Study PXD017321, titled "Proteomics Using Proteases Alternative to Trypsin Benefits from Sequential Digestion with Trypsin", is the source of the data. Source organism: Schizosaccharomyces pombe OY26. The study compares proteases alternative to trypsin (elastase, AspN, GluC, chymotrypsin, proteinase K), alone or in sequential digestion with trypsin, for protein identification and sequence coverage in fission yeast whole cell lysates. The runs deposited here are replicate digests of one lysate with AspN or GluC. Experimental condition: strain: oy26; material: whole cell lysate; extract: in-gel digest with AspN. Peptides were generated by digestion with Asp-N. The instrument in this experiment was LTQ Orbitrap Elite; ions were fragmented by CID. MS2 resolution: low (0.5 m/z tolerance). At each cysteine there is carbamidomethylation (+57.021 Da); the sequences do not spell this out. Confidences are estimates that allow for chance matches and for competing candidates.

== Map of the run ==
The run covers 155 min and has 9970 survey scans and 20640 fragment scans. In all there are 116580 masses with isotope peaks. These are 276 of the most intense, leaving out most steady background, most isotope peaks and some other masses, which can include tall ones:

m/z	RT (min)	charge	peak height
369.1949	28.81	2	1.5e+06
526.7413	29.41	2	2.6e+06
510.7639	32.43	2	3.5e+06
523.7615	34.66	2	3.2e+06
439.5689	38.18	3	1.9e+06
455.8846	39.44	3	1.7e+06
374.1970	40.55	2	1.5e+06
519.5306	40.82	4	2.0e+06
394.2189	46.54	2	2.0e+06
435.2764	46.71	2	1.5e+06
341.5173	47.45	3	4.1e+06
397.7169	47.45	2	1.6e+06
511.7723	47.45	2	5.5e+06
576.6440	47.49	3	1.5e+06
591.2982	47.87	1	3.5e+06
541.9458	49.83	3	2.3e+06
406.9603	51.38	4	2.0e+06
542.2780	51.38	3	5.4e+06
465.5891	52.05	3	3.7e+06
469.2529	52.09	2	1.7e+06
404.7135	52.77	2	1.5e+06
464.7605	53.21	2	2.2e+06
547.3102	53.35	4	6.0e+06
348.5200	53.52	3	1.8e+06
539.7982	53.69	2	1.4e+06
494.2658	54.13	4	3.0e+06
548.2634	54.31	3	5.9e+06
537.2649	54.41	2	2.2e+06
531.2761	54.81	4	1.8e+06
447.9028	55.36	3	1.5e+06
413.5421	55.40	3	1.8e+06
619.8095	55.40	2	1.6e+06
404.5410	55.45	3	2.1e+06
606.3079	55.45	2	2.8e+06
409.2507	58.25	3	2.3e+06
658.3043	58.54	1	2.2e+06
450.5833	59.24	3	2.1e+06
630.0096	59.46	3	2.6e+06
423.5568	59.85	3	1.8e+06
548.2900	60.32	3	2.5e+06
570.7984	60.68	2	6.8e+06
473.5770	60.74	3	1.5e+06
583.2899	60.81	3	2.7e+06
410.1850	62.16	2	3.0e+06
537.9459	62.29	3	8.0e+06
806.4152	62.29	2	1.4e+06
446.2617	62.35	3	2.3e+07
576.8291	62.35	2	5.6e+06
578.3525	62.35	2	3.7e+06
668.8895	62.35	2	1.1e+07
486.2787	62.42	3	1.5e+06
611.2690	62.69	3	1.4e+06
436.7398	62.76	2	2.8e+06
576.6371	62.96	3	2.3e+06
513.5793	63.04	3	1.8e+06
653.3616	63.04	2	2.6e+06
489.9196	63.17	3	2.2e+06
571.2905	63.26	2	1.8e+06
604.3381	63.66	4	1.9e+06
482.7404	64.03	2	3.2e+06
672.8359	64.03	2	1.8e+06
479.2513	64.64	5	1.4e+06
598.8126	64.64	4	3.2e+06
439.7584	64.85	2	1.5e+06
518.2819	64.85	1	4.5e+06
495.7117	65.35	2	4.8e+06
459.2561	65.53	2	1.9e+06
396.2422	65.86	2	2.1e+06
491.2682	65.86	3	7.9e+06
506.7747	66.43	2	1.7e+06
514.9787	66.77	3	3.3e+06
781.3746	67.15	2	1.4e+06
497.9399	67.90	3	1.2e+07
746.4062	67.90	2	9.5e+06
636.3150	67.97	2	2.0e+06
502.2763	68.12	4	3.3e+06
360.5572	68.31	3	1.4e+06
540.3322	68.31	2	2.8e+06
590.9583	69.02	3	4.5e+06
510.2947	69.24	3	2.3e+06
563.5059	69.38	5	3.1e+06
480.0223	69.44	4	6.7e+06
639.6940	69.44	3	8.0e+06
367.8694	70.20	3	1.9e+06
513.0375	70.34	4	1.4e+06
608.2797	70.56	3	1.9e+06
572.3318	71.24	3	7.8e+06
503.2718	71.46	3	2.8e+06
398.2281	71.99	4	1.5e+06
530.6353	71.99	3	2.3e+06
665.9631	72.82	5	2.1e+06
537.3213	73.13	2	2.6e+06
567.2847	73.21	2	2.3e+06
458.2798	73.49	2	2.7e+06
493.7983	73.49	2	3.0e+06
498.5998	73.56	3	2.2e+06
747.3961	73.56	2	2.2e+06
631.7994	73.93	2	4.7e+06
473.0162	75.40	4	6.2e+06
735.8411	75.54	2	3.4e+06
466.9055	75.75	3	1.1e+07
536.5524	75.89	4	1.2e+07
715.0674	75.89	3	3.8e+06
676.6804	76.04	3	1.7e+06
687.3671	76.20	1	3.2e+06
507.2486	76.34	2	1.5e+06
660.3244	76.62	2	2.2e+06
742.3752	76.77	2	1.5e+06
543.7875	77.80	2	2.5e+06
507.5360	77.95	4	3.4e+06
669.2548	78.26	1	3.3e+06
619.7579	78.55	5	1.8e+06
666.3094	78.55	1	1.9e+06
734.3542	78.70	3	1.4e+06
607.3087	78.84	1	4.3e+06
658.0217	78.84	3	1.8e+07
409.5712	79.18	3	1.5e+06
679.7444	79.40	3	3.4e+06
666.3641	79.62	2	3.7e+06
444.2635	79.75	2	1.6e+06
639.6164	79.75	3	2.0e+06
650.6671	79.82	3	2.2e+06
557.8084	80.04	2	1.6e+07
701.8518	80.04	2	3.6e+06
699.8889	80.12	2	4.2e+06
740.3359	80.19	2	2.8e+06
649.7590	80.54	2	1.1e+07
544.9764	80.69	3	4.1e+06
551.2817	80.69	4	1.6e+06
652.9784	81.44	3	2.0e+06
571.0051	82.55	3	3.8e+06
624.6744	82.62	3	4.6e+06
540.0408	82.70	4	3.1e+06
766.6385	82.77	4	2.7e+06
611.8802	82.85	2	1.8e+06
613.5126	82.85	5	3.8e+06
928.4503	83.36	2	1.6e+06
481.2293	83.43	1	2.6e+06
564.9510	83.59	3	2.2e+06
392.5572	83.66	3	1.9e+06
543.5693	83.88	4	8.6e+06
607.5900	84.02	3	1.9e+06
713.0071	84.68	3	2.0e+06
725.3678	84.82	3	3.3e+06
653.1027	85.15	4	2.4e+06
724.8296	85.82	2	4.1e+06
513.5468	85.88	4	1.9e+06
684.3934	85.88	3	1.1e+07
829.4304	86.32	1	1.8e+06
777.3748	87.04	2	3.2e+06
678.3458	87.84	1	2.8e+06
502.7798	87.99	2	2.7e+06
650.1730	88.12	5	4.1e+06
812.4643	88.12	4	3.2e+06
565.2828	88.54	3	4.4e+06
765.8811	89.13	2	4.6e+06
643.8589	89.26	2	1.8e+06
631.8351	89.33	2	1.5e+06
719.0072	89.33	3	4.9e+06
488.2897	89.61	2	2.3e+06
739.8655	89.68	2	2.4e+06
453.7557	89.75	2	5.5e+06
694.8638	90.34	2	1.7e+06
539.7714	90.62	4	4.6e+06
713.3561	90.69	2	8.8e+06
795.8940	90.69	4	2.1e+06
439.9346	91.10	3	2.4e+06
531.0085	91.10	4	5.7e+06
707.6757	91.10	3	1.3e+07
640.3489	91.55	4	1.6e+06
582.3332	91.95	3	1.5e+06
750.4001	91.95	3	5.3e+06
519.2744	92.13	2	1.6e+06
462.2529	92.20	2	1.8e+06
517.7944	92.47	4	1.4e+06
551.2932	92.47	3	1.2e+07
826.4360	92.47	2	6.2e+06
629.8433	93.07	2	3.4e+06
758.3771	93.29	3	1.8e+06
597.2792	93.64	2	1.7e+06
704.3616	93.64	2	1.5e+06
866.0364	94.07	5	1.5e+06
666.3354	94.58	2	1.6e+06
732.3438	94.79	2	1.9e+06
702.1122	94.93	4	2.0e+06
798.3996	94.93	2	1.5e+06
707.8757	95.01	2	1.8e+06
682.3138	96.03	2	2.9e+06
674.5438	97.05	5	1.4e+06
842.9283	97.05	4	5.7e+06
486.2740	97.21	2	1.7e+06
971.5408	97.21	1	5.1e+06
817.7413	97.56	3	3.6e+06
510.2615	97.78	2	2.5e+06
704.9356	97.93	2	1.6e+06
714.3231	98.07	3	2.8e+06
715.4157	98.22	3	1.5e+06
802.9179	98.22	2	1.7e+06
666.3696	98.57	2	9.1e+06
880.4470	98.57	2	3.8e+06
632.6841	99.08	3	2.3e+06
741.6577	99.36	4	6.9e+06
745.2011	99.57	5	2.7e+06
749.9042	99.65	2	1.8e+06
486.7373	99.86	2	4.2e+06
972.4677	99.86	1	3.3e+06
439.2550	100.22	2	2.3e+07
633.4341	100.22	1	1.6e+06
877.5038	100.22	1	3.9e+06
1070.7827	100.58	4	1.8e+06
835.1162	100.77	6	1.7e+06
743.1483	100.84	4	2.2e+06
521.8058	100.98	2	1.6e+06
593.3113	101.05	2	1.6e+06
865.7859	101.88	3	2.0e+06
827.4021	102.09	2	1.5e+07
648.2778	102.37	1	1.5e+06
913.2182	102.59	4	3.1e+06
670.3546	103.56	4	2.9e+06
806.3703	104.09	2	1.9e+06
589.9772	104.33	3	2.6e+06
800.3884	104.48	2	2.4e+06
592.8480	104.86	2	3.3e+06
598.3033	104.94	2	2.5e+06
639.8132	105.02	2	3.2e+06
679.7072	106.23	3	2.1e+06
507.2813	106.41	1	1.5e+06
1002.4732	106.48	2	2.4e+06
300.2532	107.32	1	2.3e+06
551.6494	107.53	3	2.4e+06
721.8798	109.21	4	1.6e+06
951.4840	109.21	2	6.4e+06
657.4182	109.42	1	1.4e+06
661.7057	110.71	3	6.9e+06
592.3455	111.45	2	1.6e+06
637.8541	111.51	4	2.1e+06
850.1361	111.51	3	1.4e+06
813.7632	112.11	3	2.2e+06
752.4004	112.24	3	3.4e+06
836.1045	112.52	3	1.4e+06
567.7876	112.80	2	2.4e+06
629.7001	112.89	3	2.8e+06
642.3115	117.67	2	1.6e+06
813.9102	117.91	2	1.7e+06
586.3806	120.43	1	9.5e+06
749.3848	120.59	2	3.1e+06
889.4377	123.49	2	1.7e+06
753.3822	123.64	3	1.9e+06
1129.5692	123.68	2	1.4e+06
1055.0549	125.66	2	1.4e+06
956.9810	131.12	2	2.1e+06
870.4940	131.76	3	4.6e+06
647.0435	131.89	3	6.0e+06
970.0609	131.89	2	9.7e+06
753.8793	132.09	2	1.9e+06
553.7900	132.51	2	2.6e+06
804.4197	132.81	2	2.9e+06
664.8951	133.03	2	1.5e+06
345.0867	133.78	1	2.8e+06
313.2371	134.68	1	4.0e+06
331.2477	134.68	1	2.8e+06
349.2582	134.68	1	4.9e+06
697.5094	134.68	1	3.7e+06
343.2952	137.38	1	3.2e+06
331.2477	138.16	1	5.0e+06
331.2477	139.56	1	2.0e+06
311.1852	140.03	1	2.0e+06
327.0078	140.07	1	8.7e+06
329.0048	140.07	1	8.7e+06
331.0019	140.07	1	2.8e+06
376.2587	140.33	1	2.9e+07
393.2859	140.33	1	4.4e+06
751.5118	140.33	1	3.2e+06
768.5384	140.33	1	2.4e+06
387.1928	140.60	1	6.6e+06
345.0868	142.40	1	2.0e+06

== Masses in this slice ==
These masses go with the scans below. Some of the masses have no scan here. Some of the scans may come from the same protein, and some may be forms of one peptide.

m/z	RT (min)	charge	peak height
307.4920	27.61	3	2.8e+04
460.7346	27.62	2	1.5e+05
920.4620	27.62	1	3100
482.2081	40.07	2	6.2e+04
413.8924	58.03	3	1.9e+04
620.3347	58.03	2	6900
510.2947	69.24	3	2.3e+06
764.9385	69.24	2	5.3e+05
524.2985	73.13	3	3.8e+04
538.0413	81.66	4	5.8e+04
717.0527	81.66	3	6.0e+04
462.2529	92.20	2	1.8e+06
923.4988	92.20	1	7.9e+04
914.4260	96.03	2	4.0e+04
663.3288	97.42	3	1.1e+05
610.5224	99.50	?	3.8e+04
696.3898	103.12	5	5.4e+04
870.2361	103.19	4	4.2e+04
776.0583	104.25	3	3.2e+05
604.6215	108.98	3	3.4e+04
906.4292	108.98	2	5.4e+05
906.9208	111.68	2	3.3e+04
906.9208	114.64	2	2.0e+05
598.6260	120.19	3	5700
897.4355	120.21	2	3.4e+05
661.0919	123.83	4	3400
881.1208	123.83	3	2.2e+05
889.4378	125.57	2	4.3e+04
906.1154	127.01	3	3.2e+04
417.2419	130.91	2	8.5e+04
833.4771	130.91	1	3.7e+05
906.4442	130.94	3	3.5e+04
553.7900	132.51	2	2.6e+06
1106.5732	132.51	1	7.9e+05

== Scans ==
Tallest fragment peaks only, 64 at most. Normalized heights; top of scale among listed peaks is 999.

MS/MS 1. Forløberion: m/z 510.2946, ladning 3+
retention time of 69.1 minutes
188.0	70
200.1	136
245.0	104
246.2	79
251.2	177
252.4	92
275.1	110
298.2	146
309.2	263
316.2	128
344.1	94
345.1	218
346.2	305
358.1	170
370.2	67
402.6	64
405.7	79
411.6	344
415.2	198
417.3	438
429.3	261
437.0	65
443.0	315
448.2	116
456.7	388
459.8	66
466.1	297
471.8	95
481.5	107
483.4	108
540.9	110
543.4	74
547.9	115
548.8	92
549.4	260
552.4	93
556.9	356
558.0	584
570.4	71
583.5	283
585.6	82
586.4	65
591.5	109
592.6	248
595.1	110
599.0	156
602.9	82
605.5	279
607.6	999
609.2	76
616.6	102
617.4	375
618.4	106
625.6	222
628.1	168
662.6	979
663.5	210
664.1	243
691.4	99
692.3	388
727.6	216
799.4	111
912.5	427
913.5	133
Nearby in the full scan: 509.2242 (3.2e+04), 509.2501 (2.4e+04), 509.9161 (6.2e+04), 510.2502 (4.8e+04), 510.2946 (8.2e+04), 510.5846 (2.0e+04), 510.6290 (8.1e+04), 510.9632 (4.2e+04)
Ion assignments:
275.1,y3
309.2,y7^2
316.2,b3
346.2,y4
415.2,b4
417.3,y5
443.0,y14^3
456.7,b9^2
543.4,b5
547.9,b11-H2O^2
556.9,b11^2
558.0,y12^2
583.5,b12-H2O^2
592.6,b12^2
607.6,y13^2
617.4,y7
618.4,y7 iso1
628.1,b13^2
664.1,y14^2
692.3,b14^2
727.6,b15^2
799.4,b8
912.5,b9
913.5,b9 iso1
Candidate: DSLVQKAGIISAAKAG, probability 0.99
Source protein: Elongation factor 2 (eft201, O14460)

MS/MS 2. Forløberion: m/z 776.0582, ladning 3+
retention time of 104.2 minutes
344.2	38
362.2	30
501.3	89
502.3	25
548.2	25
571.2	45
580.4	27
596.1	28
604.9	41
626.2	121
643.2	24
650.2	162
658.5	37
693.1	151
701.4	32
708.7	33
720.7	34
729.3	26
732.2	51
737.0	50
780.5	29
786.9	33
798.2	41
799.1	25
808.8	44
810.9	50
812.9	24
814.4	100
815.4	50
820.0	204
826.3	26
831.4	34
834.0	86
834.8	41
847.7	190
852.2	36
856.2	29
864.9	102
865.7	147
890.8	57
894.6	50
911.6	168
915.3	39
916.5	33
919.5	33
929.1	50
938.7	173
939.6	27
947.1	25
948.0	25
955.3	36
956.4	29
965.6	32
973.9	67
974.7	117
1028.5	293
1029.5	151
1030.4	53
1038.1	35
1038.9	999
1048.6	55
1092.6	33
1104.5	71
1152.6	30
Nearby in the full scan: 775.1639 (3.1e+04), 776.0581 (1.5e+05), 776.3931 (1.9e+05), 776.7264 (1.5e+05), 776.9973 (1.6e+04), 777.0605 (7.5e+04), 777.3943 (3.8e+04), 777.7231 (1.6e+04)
Ion assignments:
626.2,b17^3
650.2,y12^2
693.1,b19^3 or y6-H2O
814.4,b7
815.4,b7 iso1
864.9,b16^2
911.6,y8
915.3,b8
938.7,b17^2
1028.5,b9
1029.5,b9 iso1
1038.9,b19^2
Candidate: DEQERGVTIKSTAISLFAEMT, probability 0.99
Source protein: Elongation factor 2 (eft201, O14460)

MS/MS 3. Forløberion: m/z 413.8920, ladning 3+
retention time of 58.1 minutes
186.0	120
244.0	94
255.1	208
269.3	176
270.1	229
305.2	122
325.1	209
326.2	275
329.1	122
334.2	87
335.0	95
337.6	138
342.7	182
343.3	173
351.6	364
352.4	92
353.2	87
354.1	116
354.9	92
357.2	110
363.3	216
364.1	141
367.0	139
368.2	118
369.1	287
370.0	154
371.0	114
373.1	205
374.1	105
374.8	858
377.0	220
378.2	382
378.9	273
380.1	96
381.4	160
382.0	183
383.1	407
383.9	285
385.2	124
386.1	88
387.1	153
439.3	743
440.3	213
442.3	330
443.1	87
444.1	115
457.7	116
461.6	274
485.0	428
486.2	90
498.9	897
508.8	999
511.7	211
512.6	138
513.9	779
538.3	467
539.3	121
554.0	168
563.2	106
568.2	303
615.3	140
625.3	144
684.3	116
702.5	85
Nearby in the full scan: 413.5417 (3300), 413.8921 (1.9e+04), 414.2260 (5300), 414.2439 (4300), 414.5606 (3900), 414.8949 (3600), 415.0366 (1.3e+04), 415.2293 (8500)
Ion assignments:
255.1,y2
326.2,y3
351.6,b6^2
378.9,y7^2
439.3,y4
440.3,y4 iso1
457.7,b8^2
513.9,y9^2
538.3,y5
539.3,y5 iso1
563.2,y10^2
615.3,b5
625.3,y6
Candidate: NVRNMSVIAHV, probability 0.99
Source protein: Elongation factor 2 (eft201, O14460)

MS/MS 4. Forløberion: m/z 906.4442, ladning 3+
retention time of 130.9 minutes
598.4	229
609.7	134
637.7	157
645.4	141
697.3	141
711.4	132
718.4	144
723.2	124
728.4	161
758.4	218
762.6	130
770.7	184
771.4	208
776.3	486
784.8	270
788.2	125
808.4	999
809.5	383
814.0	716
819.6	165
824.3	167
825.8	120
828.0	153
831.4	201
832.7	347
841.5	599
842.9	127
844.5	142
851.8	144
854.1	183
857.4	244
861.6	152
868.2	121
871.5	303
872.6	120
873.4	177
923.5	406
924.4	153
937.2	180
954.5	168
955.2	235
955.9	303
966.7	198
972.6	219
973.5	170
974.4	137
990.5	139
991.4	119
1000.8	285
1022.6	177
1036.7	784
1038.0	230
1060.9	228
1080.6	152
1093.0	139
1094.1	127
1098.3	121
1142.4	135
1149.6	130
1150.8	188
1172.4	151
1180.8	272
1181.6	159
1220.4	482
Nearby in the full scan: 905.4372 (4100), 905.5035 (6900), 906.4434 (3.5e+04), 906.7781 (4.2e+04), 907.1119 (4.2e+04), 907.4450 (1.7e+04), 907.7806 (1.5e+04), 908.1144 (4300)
Ion assignments:
598.4,y4
711.4,y5 or b13^2
771.4,y12^2
784.8,b14^2
808.4,y6
809.5,y6 iso1
814.0,b21^3
841.5,b15^2
923.5,y7
924.4,y7 iso1
955.9,b17^2
1022.6,y16^2
1036.7,y8
1142.4,b20^2
1149.6,y9
1220.4,b21^2
Candidate: DAN[Deamidated]GNSNQRAFNMFILDPIYRIF, probability 0.40 or DANGN[Deamidated]SNQRAFNMFILDPIYRIF, probability 0.25 or DANGNSN[Deamidated]QRAFNMFILDPIYRIF, probability 0.20 or DANGNSNQ[Deamidated]RAFNMFILDPIYRIF, probability 0.05
Source protein: Elongation factor 2 (eft201, O14460)

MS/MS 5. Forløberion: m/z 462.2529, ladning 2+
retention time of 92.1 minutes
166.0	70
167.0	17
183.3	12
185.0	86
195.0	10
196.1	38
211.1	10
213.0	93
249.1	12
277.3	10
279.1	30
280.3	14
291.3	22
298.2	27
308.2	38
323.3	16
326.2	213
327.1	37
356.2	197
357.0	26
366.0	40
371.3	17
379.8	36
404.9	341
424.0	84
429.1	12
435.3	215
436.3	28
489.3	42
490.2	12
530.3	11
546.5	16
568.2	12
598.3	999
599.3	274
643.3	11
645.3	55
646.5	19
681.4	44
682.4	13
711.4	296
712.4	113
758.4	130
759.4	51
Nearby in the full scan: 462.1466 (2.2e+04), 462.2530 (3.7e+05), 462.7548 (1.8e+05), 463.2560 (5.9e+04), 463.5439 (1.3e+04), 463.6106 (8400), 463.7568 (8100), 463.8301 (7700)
Ion assignments:
166.0,y1
185.0,a2
213.0,b2
279.1,y2
298.2,a3
308.2,b3-H2O
326.2,b3
356.2,y5^2
379.8,b6^2
404.9,y6^2
435.3,y3
436.3,y3 iso1
489.3,b4
490.2,b4 iso1
598.3,y4
599.3,y4 iso1
645.3,b5
646.5,b5 iso1
711.4,y5
712.4,y5 iso1
758.4,b6
759.4,b6 iso1
Candidate: DPIYRIF, probability 0.99
Source protein: Elongation factor 2 (eft201, O14460)

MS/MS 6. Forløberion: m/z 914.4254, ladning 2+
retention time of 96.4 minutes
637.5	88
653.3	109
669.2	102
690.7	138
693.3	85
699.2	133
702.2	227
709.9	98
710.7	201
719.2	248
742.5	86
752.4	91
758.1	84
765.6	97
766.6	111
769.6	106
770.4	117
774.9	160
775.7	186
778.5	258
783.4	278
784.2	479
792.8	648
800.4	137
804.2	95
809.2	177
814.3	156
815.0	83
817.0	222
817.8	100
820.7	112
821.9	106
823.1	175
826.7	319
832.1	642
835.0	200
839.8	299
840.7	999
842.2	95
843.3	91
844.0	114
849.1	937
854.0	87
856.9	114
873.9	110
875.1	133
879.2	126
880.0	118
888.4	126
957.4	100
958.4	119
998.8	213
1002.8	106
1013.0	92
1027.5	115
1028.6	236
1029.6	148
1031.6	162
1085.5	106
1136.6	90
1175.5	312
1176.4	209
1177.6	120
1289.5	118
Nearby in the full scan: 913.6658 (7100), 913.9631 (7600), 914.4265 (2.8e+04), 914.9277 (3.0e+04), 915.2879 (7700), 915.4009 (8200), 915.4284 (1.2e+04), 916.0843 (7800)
Ion assignments:
653.3,y5
792.8,b14^2
800.4,y6
849.1,b15^2
957.4,b9
1027.5,y8
1028.6,b10
1029.6,b10 iso1
1175.5,b11
1176.4,b11 iso1
1289.5,b12
Candidate: DANGNSNQRAFNM[Oxidation]FIL, probability 0.99
Source protein: Elongation factor 2 (eft201, O14460)

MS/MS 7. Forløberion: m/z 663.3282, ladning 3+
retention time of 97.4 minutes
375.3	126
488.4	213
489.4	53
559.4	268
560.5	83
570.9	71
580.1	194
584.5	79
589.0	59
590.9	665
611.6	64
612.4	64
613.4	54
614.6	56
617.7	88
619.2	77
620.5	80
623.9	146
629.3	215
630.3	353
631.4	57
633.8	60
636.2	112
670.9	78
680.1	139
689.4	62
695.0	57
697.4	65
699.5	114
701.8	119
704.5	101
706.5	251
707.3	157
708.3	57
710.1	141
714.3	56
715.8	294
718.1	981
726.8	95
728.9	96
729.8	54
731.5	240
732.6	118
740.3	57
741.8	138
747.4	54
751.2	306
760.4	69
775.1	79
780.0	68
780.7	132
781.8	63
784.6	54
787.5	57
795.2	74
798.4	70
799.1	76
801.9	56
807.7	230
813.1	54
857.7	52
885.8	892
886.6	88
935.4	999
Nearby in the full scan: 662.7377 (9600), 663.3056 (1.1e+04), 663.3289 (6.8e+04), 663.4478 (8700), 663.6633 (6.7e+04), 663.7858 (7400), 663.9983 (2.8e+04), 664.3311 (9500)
Ion assignments:
375.3,y3
488.4,y4
489.4,y4 iso1
559.4,y5
560.5,y5 iso1
580.1,b11^2
590.9,b17^3
612.4,y6-H2O
620.5,b12-H2O^2
623.9,b18^3
629.3,b12^2
630.3,y6
631.4,y6 iso1
680.1,b13^2
706.5,b14-H2O^2
731.5,y7
732.6,y7 iso1
751.2,b15^2
807.7,b16^2 or y15-H2O^2
885.8,b17^2
935.4,b18^2
Candidate: DSPGHVDFSSEVTAALRVT, probability 0.99
Source protein: Elongation factor 2 (eft201, O14460)

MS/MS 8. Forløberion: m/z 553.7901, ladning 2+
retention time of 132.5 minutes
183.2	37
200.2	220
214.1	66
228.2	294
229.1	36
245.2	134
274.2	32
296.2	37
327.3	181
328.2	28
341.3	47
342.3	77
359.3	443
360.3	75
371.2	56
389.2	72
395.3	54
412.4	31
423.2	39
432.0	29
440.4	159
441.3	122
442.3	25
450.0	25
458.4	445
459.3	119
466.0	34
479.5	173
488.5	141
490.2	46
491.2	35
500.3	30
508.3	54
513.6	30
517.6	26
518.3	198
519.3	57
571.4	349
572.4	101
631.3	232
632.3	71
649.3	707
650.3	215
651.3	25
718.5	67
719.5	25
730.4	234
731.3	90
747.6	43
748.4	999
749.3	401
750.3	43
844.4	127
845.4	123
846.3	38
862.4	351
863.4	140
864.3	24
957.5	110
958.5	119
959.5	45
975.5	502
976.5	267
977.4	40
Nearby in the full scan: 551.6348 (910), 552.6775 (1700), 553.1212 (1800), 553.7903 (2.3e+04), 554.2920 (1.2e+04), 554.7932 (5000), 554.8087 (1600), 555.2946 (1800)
Ion assignments:
228.2,y2-NH3
245.2,y2
274.2,b3
341.3,y3-H2O
342.3,y3-NH3
359.3,y3
360.3,y3 iso1
371.2,b4-H2O
389.2,b4
440.4,y4-H2O
458.4,y4
459.3,y4 iso1
518.3,b5-H2O
519.3,b5-H2O iso1
571.4,y5
572.4,y5 iso1
631.3,b6-H2O
632.3,b6-H2O iso1
649.3,b6
650.3,b6 iso1
718.5,y6
719.5,y6 iso1
730.4,b7-H2O
731.3,b7-H2O iso1
748.4,b7
749.3,b7 iso1
844.4,b8-H2O
862.4,b8
863.4,b8 iso1
957.5,b9-H2O
958.5,b9-NH3
959.5,b9-NH3 iso1
975.5,b9
976.5,b9 iso1
Candidate: DGTDFLVNLI, probability 0.99
Source protein: Elongation factor 2 (eft201, O14460)

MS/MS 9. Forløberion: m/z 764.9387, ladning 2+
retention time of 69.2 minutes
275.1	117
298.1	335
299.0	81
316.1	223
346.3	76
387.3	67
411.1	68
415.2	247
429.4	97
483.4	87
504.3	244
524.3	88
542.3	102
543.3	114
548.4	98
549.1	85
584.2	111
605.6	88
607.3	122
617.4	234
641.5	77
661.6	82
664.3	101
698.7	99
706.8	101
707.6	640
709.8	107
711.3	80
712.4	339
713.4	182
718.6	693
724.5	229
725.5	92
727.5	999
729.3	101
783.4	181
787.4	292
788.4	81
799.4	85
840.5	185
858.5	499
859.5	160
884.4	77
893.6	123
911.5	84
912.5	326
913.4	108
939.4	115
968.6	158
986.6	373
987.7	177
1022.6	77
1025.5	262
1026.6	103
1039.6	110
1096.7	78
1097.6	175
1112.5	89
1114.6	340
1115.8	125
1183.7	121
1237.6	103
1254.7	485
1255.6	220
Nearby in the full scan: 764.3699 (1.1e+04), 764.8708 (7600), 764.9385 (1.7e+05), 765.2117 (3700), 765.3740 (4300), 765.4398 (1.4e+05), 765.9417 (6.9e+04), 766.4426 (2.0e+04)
The same neutral mass as scan 1, at another charge and at about the same time. Shared peaks include scan 1's b5, b8, b9, b15^2, y3, y4, y7 and y13^2.
Ion assignments:
275.1,y3
298.1,b3-H2O
316.1,b3
346.3,y4
387.3,a4
415.2,b4
504.3,y6
543.3,b5
607.3,y13^2
617.4,y7
707.6,y15^2
727.5,b15^2
787.4,y9
788.4,y9 iso1
799.4,b8
840.5,y10-H2O
858.5,y10
859.5,y10 iso1
884.4,a9
912.5,b9
913.4,b9 iso1
968.6,y11-H2O
986.6,y11
987.7,y11 iso1
1025.5,b10
1026.6,b10 iso1
1096.7,y12-H2O
1097.6,y12-NH3
1112.5,b11
1114.6,y12
1183.7,b12
1237.6,b13-NH3
1254.7,b13
1255.6,b13 iso1
Candidate: DSLVQKAGIISAAKAG, probability 0.99
Source protein: Elongation factor 2 (eft201, O14460)

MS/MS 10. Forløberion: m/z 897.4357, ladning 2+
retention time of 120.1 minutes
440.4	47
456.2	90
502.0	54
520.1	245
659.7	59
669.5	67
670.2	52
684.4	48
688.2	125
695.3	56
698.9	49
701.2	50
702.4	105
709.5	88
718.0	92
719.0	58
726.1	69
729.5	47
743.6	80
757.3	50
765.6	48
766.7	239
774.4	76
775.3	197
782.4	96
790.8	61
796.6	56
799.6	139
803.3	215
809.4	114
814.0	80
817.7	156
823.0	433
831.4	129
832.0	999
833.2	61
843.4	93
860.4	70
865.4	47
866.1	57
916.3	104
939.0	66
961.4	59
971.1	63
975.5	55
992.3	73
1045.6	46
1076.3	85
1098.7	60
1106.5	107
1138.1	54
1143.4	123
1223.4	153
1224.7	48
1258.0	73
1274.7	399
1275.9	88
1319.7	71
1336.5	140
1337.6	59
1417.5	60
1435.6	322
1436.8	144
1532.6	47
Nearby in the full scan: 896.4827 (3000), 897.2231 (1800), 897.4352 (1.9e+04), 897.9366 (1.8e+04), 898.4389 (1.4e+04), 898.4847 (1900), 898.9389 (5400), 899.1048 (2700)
Compared with scan 8, the neutral mass is about 687.29 Da heavier. Moved by the same mass: scan 8's b3 to 961.4 (b9 here), b4 to 1076.3 (b10 here), b6 to 1336.5 (b12 here), b7 to 1435.6 (b13 here).
Ion assignments:
502.0,b4-H2O
520.1,b4
670.2,b6-H2O
688.2,b6
757.3,y14-H2O^2
775.3,a7
803.3,b7
823.0,b15-H2O^2
832.0,b15^2
860.4,b8
961.4,b9
1076.3,b10
1106.5,y10
1223.4,b11
1274.7,y12
1275.9,y12 iso1
1336.5,b12
1337.6,b12 iso1
1417.5,b13-H2O
1435.6,b13
1436.8,b13 iso1
1532.6,b14-NH3
Candidate: DM[Oxidation]KEPADGTDFLVNLI, probability 0.99
Source protein: Elongation factor 2 (eft201, O14460)

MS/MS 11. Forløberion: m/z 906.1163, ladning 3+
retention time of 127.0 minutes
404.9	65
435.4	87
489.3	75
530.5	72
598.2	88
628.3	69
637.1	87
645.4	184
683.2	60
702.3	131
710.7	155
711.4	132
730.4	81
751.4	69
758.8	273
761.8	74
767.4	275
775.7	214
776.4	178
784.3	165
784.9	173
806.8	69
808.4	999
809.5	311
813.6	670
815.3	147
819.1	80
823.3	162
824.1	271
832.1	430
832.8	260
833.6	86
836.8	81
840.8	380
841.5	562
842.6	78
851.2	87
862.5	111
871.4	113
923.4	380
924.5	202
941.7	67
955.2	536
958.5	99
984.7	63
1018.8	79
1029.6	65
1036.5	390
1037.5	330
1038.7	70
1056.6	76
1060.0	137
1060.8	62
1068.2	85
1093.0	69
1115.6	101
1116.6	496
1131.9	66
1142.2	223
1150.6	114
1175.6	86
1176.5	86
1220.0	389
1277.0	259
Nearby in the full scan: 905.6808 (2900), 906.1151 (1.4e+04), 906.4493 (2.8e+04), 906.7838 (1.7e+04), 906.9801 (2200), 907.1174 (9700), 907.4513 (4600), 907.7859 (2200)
Compared with scan 5, this peptide measures about 1792.84 Da heavier. Recurring here: that scan's y3, y4, y5 and y6^2.
Ion assignments:
404.9,y6^2
435.4,y3
598.2,y4
645.4,b12^2
710.7,b13^2
711.4,y5
784.3,b14^2 or b8-NH3
808.4,y6
809.5,y6 iso1
813.6,b21^3
832.1,b15-H2O^2
840.8,b15^2
851.2,b22^3
923.4,y7
924.5,y7 iso1
955.2,b17^2
958.5,y15^2
1036.5,y8
1060.0,b19^2
1175.6,b11
1220.0,b21^2
Candidate: DANGNSNQRAFNMFILDPIYRIF, probability 0.99
Source protein: Elongation factor 2 (eft201, O14460)

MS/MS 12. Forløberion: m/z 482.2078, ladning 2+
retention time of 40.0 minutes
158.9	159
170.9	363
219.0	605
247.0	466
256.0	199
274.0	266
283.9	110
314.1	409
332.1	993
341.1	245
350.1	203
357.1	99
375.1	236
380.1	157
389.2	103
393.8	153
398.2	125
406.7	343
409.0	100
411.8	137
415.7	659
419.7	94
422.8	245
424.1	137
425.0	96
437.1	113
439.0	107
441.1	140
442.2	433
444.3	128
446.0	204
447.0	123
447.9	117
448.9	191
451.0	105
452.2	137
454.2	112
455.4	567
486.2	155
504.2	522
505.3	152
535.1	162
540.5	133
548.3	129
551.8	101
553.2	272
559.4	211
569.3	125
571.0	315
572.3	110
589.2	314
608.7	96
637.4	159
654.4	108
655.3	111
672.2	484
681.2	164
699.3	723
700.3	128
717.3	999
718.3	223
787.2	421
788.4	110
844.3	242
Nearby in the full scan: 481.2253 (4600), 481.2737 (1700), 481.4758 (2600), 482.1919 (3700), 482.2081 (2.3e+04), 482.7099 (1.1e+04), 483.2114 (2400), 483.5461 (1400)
Ion assignments:
219.0,a2
247.0,b2
274.0,y3-H2O
357.1,b3-H2O
375.1,b3
486.2,b4-H2O
504.2,b4
505.3,b4 iso1
589.2,y6
672.2,b6
717.3,y7
718.3,y7 iso1
787.2,b7
788.4,b7 iso1
844.3,b8
Candidate: DMKEPADGT, probability 0.99
Source protein: Elongation factor 2 (eft201, O14460)

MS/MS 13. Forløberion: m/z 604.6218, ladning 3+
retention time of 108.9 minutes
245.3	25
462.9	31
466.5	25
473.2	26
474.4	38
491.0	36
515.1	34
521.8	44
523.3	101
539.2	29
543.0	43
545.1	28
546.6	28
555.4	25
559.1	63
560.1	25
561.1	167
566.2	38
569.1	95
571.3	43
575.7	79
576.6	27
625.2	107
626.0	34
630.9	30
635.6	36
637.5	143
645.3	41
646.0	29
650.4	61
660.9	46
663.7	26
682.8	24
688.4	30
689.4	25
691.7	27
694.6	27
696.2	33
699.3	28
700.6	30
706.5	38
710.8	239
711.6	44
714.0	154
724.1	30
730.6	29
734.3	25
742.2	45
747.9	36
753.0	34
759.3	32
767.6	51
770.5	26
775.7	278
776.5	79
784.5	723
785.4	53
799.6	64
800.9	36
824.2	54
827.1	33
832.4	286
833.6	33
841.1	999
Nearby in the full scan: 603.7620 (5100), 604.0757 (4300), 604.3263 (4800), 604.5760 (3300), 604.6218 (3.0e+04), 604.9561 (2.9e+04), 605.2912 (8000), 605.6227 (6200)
Compared with scan 6, the neutral mass is about 15.99 Da lighter. Shifted by that mass, divided by the ion's charge: that scan's b15^2 to 841.1, y5 to 637.5, y6 to 784.5.
Ion assignments:
245.3,y2
523.3,y4
637.5,y5
710.8,b13^2
784.5,y6
785.4,y6 iso1
841.1,b15^2
Candidate: DANGNSNQRAFNMFIL, probability 0.99
Source protein: Elongation factor 2 (eft201, O14460)

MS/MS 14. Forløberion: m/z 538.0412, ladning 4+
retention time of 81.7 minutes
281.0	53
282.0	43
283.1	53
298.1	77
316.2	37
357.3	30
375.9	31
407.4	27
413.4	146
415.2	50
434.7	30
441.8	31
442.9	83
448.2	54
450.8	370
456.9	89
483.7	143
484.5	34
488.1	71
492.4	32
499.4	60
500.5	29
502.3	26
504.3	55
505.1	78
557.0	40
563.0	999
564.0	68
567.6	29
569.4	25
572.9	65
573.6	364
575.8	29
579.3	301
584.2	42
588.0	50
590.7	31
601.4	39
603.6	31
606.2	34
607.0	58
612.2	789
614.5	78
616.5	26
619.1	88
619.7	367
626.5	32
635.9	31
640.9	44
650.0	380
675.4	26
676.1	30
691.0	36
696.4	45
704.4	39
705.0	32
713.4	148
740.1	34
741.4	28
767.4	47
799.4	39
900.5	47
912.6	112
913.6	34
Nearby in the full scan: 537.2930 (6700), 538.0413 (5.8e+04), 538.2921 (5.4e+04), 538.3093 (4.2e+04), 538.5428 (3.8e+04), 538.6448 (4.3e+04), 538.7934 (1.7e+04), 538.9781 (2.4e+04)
Compared with scan 9, this peptide measures about 620.27 Da heavier. The peaks in common include scan 9's b3, b4, b8 and b9.
Ion assignments:
316.2,b3
413.4,y12^3
415.2,b4
456.9,b9^2
483.7,y9^2
563.0,y11^2
579.3,y17^3
612.2,y18^3
619.7,y12^2
650.0,y19^3
696.4,y6
767.4,y7
799.4,b8
912.6,b9
913.6,b9 iso1
Candidate: DSLVQKAGIISAAKAGDARFM, probability 0.99
Source protein: Elongation factor 2 (eft201, O14460)

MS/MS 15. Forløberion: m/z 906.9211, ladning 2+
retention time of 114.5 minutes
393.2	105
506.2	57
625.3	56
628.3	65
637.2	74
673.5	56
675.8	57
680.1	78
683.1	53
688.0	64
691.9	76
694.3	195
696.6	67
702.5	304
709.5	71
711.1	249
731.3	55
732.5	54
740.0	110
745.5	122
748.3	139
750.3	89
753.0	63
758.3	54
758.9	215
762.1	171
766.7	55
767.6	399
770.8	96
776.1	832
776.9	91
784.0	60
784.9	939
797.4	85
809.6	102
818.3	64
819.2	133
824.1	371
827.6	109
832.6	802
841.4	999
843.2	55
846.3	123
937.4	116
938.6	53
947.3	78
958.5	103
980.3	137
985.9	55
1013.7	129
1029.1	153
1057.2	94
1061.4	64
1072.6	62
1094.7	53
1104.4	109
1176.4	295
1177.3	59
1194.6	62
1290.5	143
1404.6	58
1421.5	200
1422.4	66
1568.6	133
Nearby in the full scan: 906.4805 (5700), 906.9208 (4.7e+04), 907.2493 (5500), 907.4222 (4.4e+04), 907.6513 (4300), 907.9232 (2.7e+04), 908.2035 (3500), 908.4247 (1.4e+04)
Against scan 13, this peptide measures about 0.98 Da heavier. Recurring here: scan 13's b13^2, b15^2 and y5.
Ion assignments:
637.2,y5
711.1,b13^2
784.9,b14^2
841.4,b15^2
1176.4,b11
1177.3,b11 iso1
1290.5,b12
1404.6,b13-NH3
1421.5,b13
1422.4,b13 iso1
1568.6,b14
Candidate: DAN[Deamidated]GNSNQRAFNMFIL, probability 0.55 or DANGN[Deamidated]SNQRAFNMFIL, probability 0.25 or DANGNSNQ[Deamidated]RAFNMFIL, probability 0.05 or DANGNSN[Deamidated]QRAFNMFIL, probability 0.05
Source protein: Elongation factor 2 (eft201, O14460)

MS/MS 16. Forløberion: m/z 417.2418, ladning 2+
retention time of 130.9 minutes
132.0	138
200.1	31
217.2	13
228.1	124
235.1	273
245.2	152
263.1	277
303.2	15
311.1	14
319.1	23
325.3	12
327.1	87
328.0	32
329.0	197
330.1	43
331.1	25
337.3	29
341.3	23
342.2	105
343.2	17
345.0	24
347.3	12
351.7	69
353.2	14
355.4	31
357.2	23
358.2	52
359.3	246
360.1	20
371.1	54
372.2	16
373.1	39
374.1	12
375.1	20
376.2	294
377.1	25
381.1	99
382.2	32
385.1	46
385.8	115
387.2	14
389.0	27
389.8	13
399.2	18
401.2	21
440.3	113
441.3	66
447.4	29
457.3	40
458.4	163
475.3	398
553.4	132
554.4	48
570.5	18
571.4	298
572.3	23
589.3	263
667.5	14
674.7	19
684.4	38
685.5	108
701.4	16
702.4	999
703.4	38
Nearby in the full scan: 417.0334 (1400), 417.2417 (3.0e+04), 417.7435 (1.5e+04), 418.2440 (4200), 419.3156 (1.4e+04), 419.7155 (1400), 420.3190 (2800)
Against scan 8, this peptide measures about 273.10 Da lighter. The peaks in common include scan 8's y2, y3, y4 and y5. Shifted by that mass: that scan's b6 to 376.2 (b3 here), b7 to 475.3 (b4 here), b8 to 589.3 (b5 here), b9 to 702.4 (b6 here).
Ion assignments:
132.0,y1
235.1,a2
245.2,y2
263.1,b2
341.3,y3-H2O
342.2,y3-NH3
358.2,b3-H2O
359.3,y3
360.1,y3 iso1
376.2,b3
377.1,b3 iso1
440.3,y4-H2O
457.3,b4-H2O
458.4,y4
475.3,b4
553.4,y5-H2O
571.4,y5
589.3,b5
684.4,b6-H2O
685.5,b6-NH3
702.4,b6
703.4,b6 iso1
Candidate: DFLVNLI, probability 0.99
Source protein: Elongation factor 2 (eft201, O14460)

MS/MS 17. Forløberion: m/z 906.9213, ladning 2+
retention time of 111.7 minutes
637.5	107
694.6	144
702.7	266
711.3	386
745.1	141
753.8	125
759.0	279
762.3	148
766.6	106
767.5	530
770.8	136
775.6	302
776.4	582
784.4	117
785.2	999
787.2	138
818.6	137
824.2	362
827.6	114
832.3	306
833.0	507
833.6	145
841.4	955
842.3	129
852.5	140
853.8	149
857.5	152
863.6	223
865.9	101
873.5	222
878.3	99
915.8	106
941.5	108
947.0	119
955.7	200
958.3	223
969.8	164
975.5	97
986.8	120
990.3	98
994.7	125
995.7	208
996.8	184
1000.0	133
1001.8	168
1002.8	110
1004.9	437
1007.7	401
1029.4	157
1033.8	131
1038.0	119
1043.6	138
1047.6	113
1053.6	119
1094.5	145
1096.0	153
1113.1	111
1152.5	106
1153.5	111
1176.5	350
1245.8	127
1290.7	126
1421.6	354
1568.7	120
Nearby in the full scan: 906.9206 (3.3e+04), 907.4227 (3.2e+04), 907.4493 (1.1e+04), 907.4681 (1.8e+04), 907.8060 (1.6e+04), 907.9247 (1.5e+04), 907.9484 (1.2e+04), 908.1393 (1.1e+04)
Against scan 13, the neutral mass is about 0.98 Da heavier. Recurring here: scan 13's b15^2, y5 and y6.
Ion assignments:
637.5,y5
711.3,b13^2
784.4,y6
841.4,b15^2
958.3,b9
1029.4,b10
1176.5,b11
1421.6,b13
1568.7,b14
Candidate: DAN[Deamidated]GNSNQRAFNMFIL, probability 0.50 or DANGN[Deamidated]SNQRAFNMFIL, probability 0.25 or DANGNSN[Deamidated]QRAFNMFIL, probability 0.05
Source protein: Elongation factor 2 (eft201, O14460), if the peptide is right

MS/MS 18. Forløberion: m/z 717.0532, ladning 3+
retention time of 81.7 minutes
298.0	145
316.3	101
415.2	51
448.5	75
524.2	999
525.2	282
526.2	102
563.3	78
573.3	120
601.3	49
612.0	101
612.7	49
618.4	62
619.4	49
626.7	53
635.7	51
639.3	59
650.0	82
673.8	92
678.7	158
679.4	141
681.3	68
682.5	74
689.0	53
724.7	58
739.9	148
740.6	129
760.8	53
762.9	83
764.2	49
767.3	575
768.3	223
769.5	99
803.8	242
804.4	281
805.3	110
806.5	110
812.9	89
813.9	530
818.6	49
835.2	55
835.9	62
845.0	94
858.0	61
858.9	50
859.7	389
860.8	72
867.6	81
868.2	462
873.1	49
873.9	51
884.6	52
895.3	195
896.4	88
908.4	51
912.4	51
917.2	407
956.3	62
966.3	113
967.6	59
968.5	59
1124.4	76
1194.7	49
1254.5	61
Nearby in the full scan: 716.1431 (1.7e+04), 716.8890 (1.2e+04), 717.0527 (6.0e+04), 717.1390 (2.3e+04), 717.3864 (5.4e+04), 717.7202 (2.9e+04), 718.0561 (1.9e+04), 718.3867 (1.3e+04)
The same neutral mass as scan 14, at another charge and at about the same time. Shared peaks include scan 14's b3, b4, b9, y7, y18^3 and y19^3.
Ion assignments:
298.0,b3-H2O
316.3,b3
415.2,b4
524.2,y4
612.0,y18^3
639.3,y5
650.0,y19^3
678.7,y20^3
739.9,y15^2
767.3,y7
768.3,y7 iso1
803.8,y16^2
813.9,b17^2
868.2,y17^2
895.3,y8
896.4,y8 iso1
912.4,b9
917.2,y18^2
966.3,y9
1124.4,y11
1254.5,b13
Candidate: DSLVQKAGIISAAKAGDARFM, probability 0.99
Source protein: Elongation factor 2 (eft201, O14460)

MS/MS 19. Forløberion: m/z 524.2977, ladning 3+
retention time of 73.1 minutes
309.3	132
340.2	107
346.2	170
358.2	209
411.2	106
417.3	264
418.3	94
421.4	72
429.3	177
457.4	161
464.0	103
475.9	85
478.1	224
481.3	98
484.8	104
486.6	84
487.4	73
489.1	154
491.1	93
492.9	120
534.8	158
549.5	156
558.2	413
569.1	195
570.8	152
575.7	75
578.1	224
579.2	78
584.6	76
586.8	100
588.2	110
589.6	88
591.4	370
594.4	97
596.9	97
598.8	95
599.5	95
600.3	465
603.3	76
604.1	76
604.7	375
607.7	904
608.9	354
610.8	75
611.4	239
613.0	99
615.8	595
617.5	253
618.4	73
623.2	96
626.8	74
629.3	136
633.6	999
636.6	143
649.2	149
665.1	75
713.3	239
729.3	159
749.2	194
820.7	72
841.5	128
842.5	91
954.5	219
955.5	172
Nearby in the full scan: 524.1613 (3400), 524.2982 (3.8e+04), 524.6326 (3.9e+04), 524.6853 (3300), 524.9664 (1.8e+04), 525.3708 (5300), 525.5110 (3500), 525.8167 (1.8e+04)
Compared with scan 9, the neutral mass is about 42.01 Da heavier. The peaks in common include scan 9's y4, y7 and y13^2. Moved by the same mass: that scan's b3 to 358.2, b8 to 841.5, b9 to 954.5.
Ion assignments:
309.3,y7^2
346.2,y4
358.2,b3
417.3,y5
418.3,y5 iso1
534.8,b10^2
558.2,y12^2
578.1,b11^2
607.7,y13^2
617.5,y7
618.4,y7 iso1
649.2,b13^2
713.3,b14^2 or b6
841.5,b8
954.5,b9
Candidate: [Acetyl]-DSLVQKAGIISAAKAG, probability 0.80
Source protein: Elongation factor 2 (eft201, O14460), if the peptide is right

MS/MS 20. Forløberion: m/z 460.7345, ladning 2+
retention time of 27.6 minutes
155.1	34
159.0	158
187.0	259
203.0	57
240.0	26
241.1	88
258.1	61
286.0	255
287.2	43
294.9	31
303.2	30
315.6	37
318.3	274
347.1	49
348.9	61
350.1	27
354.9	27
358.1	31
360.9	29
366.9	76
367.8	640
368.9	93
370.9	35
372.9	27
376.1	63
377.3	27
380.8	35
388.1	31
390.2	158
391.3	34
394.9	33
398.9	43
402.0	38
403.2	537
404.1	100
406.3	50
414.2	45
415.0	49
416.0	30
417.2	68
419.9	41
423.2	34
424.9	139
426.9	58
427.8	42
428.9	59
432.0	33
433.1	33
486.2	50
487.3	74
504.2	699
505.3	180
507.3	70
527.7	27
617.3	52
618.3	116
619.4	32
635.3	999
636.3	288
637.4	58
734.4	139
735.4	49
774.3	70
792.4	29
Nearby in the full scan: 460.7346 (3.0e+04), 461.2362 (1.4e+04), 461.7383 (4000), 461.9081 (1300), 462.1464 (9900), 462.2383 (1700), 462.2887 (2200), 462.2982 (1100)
Ion assignments:
159.0,a2
187.0,b2
258.1,a3
286.0,b3
303.2,y2
318.3,y5^2
367.8,y6^2
390.2,y3
391.3,y3 iso1
403.2,y7^2
417.2,b4
486.2,y4-H2O
504.2,y4
505.3,y4 iso1
617.3,y5-H2O
618.3,b6 or y5-NH3
635.3,y5
636.3,y5 iso1
734.4,y6
735.4,y6 iso1
774.3,b7
Candidate: DAVMNSRK, probability 0.99
Source protein: Elongation factor 2 (eft201, O14460)

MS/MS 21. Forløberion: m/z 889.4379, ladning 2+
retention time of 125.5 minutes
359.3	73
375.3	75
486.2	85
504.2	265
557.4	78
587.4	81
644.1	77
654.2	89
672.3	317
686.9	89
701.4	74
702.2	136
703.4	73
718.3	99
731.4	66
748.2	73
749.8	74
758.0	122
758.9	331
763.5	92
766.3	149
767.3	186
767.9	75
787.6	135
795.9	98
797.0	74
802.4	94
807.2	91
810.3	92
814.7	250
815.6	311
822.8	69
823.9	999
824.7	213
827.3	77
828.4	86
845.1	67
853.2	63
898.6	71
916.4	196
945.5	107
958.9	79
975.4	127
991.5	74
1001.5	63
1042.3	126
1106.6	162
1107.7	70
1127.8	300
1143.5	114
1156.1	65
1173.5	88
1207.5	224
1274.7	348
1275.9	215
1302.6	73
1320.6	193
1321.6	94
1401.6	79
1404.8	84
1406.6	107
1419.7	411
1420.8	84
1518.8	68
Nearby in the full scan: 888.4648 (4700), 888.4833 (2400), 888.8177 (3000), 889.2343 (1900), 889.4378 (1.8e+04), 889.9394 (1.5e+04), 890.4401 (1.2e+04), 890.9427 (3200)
Compared with scan 10, this peptide measures about 16.00 Da lighter. Shared peaks include scan 10's y10 and y12. Moved by the same mass: scan 10's b4 to 504.2, b6 to 672.3, b9 to 945.5, b11 to 1207.5, b12 to 1320.6.
Ion assignments:
359.3,y3
375.3,b3
486.2,b4-H2O
504.2,b4
654.2,b6-H2O
672.3,b6
701.4,y6-NH3
823.9,b15^2
827.3,b8-NH3
945.5,b9
991.5,y9
1106.6,y10
1107.7,y10 iso1
1207.5,b11
1274.7,y12
1302.6,b12-H2O
1320.6,b12
1321.6,b12 iso1
1401.6,b13-H2O
1419.7,b13
1420.8,b13 iso1
Candidate: DMKEPADGTDFLVNLI, probability 0.99
Source protein: Elongation factor 2 (eft201, O14460)

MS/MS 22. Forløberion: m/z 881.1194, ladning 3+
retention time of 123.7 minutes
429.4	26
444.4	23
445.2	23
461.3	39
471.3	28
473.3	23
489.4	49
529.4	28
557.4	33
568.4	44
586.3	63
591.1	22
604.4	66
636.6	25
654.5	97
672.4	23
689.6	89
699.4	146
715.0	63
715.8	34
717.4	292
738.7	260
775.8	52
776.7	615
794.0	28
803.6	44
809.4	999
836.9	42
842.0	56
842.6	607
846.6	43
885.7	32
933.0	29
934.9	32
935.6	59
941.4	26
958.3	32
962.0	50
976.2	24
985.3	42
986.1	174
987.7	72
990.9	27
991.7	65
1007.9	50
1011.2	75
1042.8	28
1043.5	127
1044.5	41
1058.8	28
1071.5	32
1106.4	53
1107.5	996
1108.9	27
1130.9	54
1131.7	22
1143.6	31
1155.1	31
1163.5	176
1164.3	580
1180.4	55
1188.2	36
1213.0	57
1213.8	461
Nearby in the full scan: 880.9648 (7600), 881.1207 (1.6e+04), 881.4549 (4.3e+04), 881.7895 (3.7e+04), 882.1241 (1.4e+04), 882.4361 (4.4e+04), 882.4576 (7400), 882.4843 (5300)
Ion assignments:
429.4,y4
557.4,y6
654.5,y7-H2O
672.4,y7
738.7,b22^3
809.4,b24^3
1043.5,b20^2
1163.5,b23^2
Candidate: DSPGHVDFSSEVTAALRVTDGALVVV, probability 0.90
Source protein: Elongation factor 2 (eft201, O14460)

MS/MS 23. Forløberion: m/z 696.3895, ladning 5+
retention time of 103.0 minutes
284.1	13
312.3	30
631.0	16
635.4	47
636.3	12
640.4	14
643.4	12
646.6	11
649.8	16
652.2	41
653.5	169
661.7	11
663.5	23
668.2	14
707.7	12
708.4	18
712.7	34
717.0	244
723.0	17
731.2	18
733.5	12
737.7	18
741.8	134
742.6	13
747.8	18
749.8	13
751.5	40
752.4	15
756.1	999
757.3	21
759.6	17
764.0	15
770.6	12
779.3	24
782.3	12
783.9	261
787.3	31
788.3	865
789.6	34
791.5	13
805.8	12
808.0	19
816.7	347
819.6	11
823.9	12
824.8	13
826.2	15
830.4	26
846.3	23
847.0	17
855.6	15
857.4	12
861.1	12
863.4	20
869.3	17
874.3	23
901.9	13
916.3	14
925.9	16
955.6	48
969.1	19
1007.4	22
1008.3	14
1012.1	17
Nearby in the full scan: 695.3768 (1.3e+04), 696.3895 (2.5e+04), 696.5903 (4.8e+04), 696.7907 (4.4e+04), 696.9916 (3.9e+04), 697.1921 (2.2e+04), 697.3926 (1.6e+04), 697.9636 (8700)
Ion assignments:
312.3,b3-H2O
717.0,b13^2
756.1,y7
789.6,y14^2
874.3,b8
Candidate: DTIEGVCVQTETVLRQALGERIRPVVVVNKV, probability 0.90
Source protein: Elongation factor 2 (eft201, O14460)

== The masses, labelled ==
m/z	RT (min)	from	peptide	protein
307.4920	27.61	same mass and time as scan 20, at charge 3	DAVMNSRK	eft201
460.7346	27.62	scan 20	DAVMNSRK	eft201
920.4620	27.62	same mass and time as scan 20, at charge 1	DAVMNSRK	eft201
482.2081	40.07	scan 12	DMKEPADGT	eft201
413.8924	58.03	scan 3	NVRNMSVIAHV	eft201
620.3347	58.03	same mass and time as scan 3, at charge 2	NVRNMSVIAHV	eft201
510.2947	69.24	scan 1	DSLVQKAGIISAAKAG	eft201
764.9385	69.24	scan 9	DSLVQKAGIISAAKAG	eft201
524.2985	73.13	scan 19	[Acetyl]-DSLVQKAGIISAAKAG (uncertain)	eft201, if the peptide is right
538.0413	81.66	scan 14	DSLVQKAGIISAAKAGDARFM	eft201
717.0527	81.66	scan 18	DSLVQKAGIISAAKAGDARFM	eft201
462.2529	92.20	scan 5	DPIYRIF	eft201
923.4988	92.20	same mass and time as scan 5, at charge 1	DPIYRIF	eft201
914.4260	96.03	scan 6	DANGNSNQRAFNM[Oxidation]FIL	eft201
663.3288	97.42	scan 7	DSPGHVDFSSEVTAALRVT	eft201
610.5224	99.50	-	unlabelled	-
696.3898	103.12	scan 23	DTIEGVCVQTETVLRQALGERIRPVVVVNKV	eft201
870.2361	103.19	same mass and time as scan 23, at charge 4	DTIEGVCVQTETVLRQALGERIRPVVVVNKV	eft201
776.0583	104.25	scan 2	DEQERGVTIKSTAISLFAEMT	eft201
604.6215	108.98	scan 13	DANGNSNQRAFNMFIL	eft201
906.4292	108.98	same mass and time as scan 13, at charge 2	DANGNSNQRAFNMFIL	eft201
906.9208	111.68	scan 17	DAN[Deamidated]GNSNQRAFNMFIL (uncertain)	eft201, if the peptide is right
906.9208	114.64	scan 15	DAN[Deamidated]GNSNQRAFNMFIL (site uncertain)	eft201
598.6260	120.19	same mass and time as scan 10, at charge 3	DM[Oxidation]KEPADGTDFLVNLI	eft201
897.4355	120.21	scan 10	DM[Oxidation]KEPADGTDFLVNLI	eft201
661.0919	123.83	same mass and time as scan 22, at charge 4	DSPGHVDFSSEVTAALRVTDGALVVV	eft201
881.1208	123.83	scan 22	DSPGHVDFSSEVTAALRVTDGALVVV	eft201
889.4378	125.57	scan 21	DMKEPADGTDFLVNLI	eft201
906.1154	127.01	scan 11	DANGNSNQRAFNMFILDPIYRIF	eft201
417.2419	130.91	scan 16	DFLVNLI	eft201
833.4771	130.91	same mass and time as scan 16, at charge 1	DFLVNLI	eft201
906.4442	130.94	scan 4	DAN[Deamidated]GNSNQRAFNMFILDPIYRIF (site uncertain)	eft201
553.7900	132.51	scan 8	DGTDFLVNLI	eft201
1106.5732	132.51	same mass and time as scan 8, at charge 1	DGTDFLVNLI	eft201

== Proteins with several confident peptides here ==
- Scans 1, 2, 3, 4, 5, 6, 7, 8, 9, 10, 11, 12, 13, 14, 15, 16, 18, 20, 21, 22 and 23: 15 peptides of Elongation factor 2 (eft201, O14460). These scans cover residues 18-28, 37-57, 62-82, 88-160 and 263-293 of its 842 residues. Scans 17 and 19 may belong here too.